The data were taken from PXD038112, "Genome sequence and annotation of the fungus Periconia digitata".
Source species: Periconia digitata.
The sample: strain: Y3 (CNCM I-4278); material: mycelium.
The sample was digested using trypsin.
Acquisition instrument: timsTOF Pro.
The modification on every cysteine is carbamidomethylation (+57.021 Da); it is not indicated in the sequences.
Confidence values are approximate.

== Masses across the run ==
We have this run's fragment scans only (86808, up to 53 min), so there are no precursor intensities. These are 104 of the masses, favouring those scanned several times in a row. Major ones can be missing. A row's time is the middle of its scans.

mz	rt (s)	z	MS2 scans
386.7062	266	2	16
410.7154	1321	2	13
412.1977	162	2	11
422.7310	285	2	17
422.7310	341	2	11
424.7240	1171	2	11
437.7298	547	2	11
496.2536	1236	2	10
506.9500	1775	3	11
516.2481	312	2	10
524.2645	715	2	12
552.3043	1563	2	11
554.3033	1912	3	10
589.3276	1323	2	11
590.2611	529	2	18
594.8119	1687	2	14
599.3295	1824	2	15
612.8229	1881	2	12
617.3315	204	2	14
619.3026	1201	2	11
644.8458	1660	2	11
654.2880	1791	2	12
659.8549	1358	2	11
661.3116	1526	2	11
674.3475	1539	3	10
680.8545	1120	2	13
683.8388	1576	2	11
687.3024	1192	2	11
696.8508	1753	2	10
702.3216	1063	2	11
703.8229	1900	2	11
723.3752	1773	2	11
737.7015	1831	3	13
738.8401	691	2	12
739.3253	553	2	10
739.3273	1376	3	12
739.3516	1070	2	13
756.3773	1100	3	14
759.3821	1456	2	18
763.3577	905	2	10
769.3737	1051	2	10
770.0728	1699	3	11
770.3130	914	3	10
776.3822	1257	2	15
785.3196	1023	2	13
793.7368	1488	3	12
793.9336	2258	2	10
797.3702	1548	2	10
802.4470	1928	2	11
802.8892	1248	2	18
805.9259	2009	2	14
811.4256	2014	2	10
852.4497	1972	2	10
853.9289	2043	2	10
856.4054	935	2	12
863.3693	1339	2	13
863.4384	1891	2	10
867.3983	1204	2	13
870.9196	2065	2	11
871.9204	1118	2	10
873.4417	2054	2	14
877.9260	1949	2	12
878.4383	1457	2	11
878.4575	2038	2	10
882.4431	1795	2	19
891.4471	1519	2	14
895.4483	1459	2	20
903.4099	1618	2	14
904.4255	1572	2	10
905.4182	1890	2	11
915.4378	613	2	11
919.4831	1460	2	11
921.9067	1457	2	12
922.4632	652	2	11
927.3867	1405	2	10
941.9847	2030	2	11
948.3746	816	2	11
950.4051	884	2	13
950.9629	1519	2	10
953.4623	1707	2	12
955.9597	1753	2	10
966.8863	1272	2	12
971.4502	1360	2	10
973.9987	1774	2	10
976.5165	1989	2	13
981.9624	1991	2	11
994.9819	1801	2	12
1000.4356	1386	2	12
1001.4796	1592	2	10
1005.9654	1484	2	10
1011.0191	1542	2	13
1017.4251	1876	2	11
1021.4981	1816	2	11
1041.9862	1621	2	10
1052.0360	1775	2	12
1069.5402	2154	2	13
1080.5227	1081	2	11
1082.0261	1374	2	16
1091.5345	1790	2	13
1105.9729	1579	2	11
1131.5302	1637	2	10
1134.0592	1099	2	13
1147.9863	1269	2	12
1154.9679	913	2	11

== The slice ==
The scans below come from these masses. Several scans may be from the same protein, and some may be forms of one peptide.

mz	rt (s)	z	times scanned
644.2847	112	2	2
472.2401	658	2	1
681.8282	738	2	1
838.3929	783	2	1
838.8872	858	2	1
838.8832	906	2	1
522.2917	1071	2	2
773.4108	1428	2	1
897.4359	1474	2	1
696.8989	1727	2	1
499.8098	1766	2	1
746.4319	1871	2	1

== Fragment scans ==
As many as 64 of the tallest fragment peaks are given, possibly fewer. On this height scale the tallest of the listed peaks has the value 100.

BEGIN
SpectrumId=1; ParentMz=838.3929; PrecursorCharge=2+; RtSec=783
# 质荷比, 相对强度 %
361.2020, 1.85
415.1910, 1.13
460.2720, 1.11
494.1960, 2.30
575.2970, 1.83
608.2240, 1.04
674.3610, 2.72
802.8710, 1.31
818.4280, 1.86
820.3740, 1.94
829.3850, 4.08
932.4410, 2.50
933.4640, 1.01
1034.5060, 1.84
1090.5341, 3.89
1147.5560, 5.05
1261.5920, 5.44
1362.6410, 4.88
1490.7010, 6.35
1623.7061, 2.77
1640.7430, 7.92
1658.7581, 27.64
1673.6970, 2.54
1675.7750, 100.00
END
Peptide candidates:
- ANGATNGGTNGSVDVDVK, 99%
From: PhoD-like phosphatase domain-containing protein (PDIGIT_LOCUS5597, A0A9W4XTS9)
Peak labels:
361.2020	y3
415.1910	b5
460.2720	y4
575.2970	y5
674.3610	y6
802.8710	y17^2
818.4280	y8
829.3850	prec-H2O^2
1090.5341	y11
1147.5560	y12
1261.5920	y13
1362.6410	y14
1490.7010	y16
1675.7750	prec

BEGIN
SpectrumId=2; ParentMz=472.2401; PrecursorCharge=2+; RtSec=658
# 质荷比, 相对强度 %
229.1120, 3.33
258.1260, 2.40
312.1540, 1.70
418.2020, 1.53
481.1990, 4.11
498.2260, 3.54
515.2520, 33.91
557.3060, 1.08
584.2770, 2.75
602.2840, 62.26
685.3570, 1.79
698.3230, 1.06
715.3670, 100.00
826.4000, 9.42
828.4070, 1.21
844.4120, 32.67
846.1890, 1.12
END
Peptide candidates:
- VEISPQDR, 99%
From: PhoD-like phosphatase domain-containing protein (PDIGIT_LOCUS5597, A0A9W4XTS9)
Peak labels:
418.2020	y3
498.2260	y4-NH3
515.2520	y4
584.2770	y5-H2O
602.2840	y5
715.3670	y6
826.4000	y7-H2O
844.4120	y7

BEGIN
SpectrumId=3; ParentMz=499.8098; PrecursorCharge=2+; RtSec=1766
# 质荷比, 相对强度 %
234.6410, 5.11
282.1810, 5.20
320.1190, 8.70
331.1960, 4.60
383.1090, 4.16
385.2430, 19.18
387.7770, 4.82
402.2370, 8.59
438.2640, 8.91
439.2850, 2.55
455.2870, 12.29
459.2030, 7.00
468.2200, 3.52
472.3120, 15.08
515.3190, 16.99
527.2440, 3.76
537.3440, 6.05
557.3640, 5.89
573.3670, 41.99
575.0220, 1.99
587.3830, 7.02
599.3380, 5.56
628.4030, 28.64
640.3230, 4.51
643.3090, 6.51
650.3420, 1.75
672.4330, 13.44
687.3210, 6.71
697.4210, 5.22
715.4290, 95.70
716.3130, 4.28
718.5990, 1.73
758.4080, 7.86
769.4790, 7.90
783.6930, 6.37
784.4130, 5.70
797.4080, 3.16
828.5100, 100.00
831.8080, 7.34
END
Peptide candidates:
- AVLSILAPSK, 99%
From: Uncharacterized protein (PDIGIT_LOCUS861, A0A9W4U0K9)
Peak labels:
282.1810	internal LAP
331.1960	y3
385.2430	internal SILA
402.2370	y4
455.2870	y9-H2O^2
515.3190	y5
628.4030	y6
697.4210	y7-H2O
715.4290	y7
828.5100	y8

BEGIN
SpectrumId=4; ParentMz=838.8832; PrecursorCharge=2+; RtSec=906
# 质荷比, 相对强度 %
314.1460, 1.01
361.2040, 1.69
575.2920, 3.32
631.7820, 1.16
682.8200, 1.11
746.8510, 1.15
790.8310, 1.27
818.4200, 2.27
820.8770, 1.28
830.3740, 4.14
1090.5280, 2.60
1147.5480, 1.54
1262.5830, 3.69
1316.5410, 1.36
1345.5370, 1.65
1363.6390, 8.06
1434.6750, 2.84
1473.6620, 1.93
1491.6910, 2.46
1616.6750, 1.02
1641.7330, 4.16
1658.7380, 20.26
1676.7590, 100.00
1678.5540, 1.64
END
Compared with scan 1, the neutral mass is about 0.98 Da heavier. The peaks in common include scan 1's y3, y8, y11 and y12. Shifted by that mass: scan 1's y13 to 1262.5830, y14 to 1363.6390, y16 to 1491.6910.
Peptide candidates:
- ANGATN[Deamidated]GGTNGSVDVDVK, 90%
From: PhoD-like phosphatase domain-containing protein (PDIGIT_LOCUS5597, A0A9W4XTS9)
Peak labels:
314.1460	b4
361.2040	y3
818.4200	y8
830.3740	prec-NH3^2
1090.5280	y11
1147.5480	y12
1262.5830	y13
1363.6390	y14
1434.6750	y15
1473.6620	y16-H2O
1491.6910	y16
1676.7590	prec

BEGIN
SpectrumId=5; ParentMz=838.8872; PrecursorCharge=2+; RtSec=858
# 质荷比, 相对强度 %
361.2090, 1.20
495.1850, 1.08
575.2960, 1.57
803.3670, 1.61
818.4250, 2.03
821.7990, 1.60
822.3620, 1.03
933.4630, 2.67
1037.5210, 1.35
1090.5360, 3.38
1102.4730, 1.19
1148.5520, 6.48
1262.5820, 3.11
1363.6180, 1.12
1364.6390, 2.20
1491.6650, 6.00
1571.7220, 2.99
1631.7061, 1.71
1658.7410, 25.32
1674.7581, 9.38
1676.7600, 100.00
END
The same precursor as scan 4. A modification may sit on another residue here, which would move the fragments between the two sites. Recurring here: that scan's y3, y8, y13, y14 and y16.
Peptide candidates:
- ANGATNGGTN[Deamidated]GSVDVDVK, 75%
- ANGATN[Deamidated]GGTNGSVDVDVK, 15%
The fragments leave the site open.
From: PhoD-like phosphatase domain-containing protein (PDIGIT_LOCUS5597, A0A9W4XTS9)
Peak labels for the leading candidate:
361.2090	y3
575.2960	y5
803.3670	y17^2
818.4250	y8
933.4630	y9
1102.4730	b13
1148.5520	y12
1262.5820	y13
1363.6180	y14
1491.6650	y16
1676.7600	prec

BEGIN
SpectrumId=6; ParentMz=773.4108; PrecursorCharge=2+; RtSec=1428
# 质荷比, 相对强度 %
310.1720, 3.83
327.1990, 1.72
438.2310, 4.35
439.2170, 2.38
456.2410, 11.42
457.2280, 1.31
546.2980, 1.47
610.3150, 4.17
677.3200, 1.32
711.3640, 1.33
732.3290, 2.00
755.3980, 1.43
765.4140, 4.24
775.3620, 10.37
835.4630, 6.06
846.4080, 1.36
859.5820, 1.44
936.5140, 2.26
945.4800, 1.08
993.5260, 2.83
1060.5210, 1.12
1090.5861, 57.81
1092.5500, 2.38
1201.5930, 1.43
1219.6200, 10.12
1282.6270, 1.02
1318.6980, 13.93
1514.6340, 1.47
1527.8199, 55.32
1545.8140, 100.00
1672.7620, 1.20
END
Peptide candidates:
- QVVEPGTAGYNAIVK, 90%
From: Dephospho-CoA kinase (PDIGIT_LOCUS2684, A0A9W4XFC9)
Peak labels:
310.1720	b3-NH3
327.1990	b3
438.2310	b4-H2O
439.2170	b4-NH3
456.2410	b4
610.3150	b6
711.3640	b7
835.4630	y8
936.5140	y9
993.5260	y10
1090.5861	y11
1201.5930	y12-H2O
1219.6200	y12
1282.6270	b13-H2O
1318.6980	y13
1545.8140	prec

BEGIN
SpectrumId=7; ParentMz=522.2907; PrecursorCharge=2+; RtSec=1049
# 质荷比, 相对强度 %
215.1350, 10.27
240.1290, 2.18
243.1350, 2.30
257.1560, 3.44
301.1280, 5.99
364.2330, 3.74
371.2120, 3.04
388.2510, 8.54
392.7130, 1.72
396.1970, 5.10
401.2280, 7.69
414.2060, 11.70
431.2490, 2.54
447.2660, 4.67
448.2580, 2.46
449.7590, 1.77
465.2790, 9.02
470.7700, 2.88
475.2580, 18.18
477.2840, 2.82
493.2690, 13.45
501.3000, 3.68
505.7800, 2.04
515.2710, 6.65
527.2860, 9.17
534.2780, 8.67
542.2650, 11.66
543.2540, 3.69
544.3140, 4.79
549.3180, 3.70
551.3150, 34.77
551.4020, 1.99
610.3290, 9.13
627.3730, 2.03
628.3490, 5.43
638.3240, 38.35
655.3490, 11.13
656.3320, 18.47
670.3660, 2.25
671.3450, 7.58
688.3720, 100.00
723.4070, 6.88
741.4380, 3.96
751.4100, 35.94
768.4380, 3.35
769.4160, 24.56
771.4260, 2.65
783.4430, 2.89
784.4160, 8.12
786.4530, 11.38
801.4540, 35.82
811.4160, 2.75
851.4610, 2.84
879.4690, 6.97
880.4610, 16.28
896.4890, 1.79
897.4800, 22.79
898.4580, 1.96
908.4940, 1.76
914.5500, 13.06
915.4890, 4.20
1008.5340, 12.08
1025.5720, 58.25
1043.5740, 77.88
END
Peptide candidates:
- ELIHYLQK, 99%
From: PhoD-like phosphatase domain-containing protein (PDIGIT_LOCUS5597, A0A9W4XTS9)
Peak labels:
215.1350	a2
243.1350	b2
257.1560	y2-H2O
301.1280	internal HY
364.2330	internal LIH
388.2510	y3
392.7130	y6-NH3^2
401.2280	y6^2
465.2790	a4
475.2580	b4-H2O
493.2690	b4
534.2780	y4-NH3
542.2650	internal HYLQ
551.3150	y4
638.3240	b5-H2O
656.3320	b5
671.3450	y5-NH3
688.3720	y5
751.4100	b6-H2O
769.4160	b6
784.4160	y6-NH3
801.4540	y6
879.4690	b7-H2O
880.4610	b7-NH3
897.4800	b7
914.5500	y7
1043.5740	prec

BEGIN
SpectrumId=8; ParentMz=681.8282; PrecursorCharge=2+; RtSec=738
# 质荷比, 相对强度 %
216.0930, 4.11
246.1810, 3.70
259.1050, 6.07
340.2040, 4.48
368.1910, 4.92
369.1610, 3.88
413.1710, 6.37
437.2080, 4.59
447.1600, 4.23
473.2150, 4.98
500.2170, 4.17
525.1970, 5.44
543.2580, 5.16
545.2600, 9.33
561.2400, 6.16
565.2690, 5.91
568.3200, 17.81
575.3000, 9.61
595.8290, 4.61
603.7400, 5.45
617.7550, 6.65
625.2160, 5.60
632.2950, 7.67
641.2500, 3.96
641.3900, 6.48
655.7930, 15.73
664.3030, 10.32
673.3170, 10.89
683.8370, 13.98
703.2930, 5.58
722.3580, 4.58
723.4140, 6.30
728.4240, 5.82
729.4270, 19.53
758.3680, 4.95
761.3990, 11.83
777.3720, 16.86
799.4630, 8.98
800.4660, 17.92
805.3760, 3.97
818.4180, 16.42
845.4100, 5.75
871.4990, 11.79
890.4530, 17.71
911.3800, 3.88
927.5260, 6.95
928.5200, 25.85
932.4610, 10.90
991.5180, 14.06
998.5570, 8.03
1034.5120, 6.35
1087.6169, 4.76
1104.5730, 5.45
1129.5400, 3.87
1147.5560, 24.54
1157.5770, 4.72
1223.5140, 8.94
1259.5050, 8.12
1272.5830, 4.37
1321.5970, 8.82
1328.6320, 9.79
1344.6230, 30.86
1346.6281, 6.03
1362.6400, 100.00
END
Relative to scan 1, this peptide measures about 313.13 Da lighter. The peaks in common include that scan's y5, y8 and y12.
Peptide candidates:
- TNGGTNGSVDVDVK, 90%
From: PhoD-like phosphatase domain-containing protein (PDIGIT_LOCUS5597, A0A9W4XTS9)
Peak labels:
216.0930	b2
246.1810	y2
413.1710	b5-H2O
565.2690	y12-H2O^2
575.3000	y5
673.3170	prec-NH3^2
761.3990	y7
818.4180	y8
932.4610	y9
1129.5400	y12-H2O
1147.5560	y12
1362.6400	prec

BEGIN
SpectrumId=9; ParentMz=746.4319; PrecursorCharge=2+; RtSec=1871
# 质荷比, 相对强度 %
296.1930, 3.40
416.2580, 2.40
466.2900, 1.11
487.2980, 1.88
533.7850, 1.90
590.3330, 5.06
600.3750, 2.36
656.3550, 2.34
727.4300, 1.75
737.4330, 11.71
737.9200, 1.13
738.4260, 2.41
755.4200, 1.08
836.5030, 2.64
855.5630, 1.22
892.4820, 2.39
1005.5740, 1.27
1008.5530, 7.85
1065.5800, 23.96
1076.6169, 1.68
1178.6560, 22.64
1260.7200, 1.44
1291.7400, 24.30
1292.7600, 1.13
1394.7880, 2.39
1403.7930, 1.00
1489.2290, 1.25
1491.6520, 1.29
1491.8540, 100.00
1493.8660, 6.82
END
Peptide candidates:
- VTILGGDVHLAAIGR, 99%
From: PhoD-like phosphatase domain-containing protein (PDIGIT_LOCUS5597, A0A9W4XTS9)
Peak labels:
296.1930	b3-H2O
416.2580	y4
487.2980	y5
600.3750	y6
656.3550	b7
727.4300	a8
737.4330	y7
737.9200	prec-NH3^2
755.4200	b8
836.5030	y8
892.4820	b9
1005.5740	b10
1008.5530	y10
1065.5800	y11
1076.6169	b11
1178.6560	y12
1260.7200	b13
1291.7400	y13
1491.8540	prec

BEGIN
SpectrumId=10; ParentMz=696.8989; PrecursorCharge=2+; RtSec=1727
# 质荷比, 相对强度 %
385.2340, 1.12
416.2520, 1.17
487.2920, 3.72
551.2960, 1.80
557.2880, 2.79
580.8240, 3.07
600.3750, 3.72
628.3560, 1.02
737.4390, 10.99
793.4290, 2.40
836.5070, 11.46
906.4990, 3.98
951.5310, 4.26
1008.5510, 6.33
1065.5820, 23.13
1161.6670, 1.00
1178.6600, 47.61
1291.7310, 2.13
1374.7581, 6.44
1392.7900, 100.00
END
Relative to scan 9, the neutral mass is about 99.07 Da lighter. Shared peaks include that scan's y5, y6, y7, y8, y10, y11, y12 and y13. Moved by the same mass: scan 9's b7 to 557.2880 (b6 here), b9 to 793.4290 (b8 here), b10 to 906.4990 (b9 here), b13 to 1161.6670 (b12 here).
Peptide candidates:
- TILGGDVHLAAIGR, 99%
From: PhoD-like phosphatase domain-containing protein (PDIGIT_LOCUS5597, A0A9W4XTS9)
Peak labels:
416.2520	y4
487.2920	y5
557.2880	b6
580.8240	y12-H2O^2
600.3750	y6
737.4390	y7
793.4290	b8
836.5070	y8
906.4990	b9
951.5310	y9
1008.5510	y10
1065.5820	y11
1161.6670	b12
1178.6600	y12
1291.7310	y13
1392.7900	prec

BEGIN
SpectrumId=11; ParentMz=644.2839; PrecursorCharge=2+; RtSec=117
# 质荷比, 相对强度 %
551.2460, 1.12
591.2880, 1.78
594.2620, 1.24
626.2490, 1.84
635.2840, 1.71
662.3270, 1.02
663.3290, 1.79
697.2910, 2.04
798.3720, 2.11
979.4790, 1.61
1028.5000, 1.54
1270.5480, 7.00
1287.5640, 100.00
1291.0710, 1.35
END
Peptide candidates:
- TSDANHATMPSR, 60%
From: PhoD-like phosphatase domain-containing protein (PDIGIT_LOCUS5597, A0A9W4XTS9), if the peptide is right
Peak labels:
591.2880	y5
626.2490	b6
635.2840	prec-H2O^2
662.3270	y6
697.2910	b7

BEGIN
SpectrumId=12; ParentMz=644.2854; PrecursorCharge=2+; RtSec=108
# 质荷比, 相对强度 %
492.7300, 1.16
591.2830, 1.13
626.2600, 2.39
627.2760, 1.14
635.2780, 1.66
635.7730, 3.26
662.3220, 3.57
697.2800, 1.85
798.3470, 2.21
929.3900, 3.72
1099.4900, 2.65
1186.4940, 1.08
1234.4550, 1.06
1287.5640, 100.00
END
Peptide candidates:
- TSDANHATMPSR, 99%
From: PhoD-like phosphatase domain-containing protein (PDIGIT_LOCUS5597, A0A9W4XTS9)
Peak labels:
492.7300	y9^2
591.2830	y5
626.2600	b6
635.2780	prec-H2O^2
635.7730	prec-NH3^2
662.3220	y6
697.2800	b7
798.3470	b8
929.3900	b9
1099.4900	y10
1287.5640	prec

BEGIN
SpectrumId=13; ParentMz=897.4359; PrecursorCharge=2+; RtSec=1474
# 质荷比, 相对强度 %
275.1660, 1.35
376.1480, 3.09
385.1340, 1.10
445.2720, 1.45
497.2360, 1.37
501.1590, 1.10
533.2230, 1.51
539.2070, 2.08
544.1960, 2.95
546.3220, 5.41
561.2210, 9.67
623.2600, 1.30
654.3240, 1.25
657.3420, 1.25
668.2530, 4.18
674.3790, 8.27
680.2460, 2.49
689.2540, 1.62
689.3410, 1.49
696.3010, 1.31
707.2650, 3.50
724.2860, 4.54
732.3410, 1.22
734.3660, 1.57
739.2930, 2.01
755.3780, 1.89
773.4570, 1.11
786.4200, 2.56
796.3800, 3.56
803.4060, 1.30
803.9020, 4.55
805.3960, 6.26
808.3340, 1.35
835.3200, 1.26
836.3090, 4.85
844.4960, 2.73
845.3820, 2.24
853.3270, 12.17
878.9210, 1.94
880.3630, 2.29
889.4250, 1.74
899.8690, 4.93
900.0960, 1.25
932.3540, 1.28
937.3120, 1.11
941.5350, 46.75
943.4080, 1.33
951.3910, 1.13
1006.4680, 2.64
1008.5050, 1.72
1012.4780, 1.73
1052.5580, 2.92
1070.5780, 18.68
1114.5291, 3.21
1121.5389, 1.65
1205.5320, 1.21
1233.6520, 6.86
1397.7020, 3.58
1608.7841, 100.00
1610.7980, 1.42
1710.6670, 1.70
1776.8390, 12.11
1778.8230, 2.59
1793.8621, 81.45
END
Peptide candidates:
- ANPDYYEPAVQTGLQK, 99%
From: Uncharacterized protein (PDIGIT_LOCUS861, A0A9W4U0K9)
Peak labels:
275.1660	y2
376.1480	internal PDY
445.2720	y4
539.2070	internal PDYY
544.1960	b5-NH3
546.3220	y5
561.2210	b5
657.3420	y6-NH3
668.2530	internal PDYYE
674.3790	y6
707.2650	b6-NH3
724.2860	b6
773.4570	y7
796.3800	y14-NH3^2
835.3200	b7-H2O
836.3090	b7-NH3
844.4960	y8
853.3270	b7
941.5350	y9
1052.5580	y10-H2O
1070.5780	y10
1233.6520	y11
1608.7841	y14
1793.8621	prec

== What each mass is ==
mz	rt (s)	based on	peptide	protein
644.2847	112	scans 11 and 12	TSDANHATMPSR	PhoD-like phosphatase domain-containing protein (A0A9W4XTS9)
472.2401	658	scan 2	VEISPQDR	PhoD-like phosphatase domain-containing protein (A0A9W4XTS9)
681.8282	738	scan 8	TNGGTNGSVDVDVK	PhoD-like phosphatase domain-containing protein (A0A9W4XTS9)
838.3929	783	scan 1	ANGATNGGTNGSVDVDVK	PhoD-like phosphatase domain-containing protein (A0A9W4XTS9)
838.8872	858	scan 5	ANGATNGGTN[Deamidated]GSVDVDVK (site uncertain)	PhoD-like phosphatase domain-containing protein (A0A9W4XTS9)
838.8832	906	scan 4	ANGATN[Deamidated]GGTNGSVDVDVK	PhoD-like phosphatase domain-containing protein (A0A9W4XTS9)
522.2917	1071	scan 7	ELIHYLQK	PhoD-like phosphatase domain-containing protein (A0A9W4XTS9)
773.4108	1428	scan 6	QVVEPGTAGYNAIVK	Dephospho-CoA kinase (A0A9W4XFC9)
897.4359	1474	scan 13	ANPDYYEPAVQTGLQK	Uncharacterized protein (A0A9W4U0K9)
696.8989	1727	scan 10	TILGGDVHLAAIGR	PhoD-like phosphatase domain-containing protein (A0A9W4XTS9)
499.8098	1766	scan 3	AVLSILAPSK	Uncharacterized protein (A0A9W4U0K9)
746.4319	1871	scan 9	VTILGGDVHLAAIGR	PhoD-like phosphatase domain-containing protein (A0A9W4XTS9)

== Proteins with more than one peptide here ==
- Scans 1, 2, 4, 5, 7, 8, 9, 10 and 12: 7 peptides of PhoD-like phosphatase domain-containing protein (PDIGIT_LOCUS5597, A0A9W4XTS9). These scans cover residues 483-490, 499-513, 583-600, 603-614 and 702-709 of its 727 residues. Scan 11 may belong here too.
- Scans 3 and 13: 2 peptides of Uncharacterized protein (PDIGIT_LOCUS861, A0A9W4U0K9). These scans cover residues 231-240 and 249-264 of its 343 residues.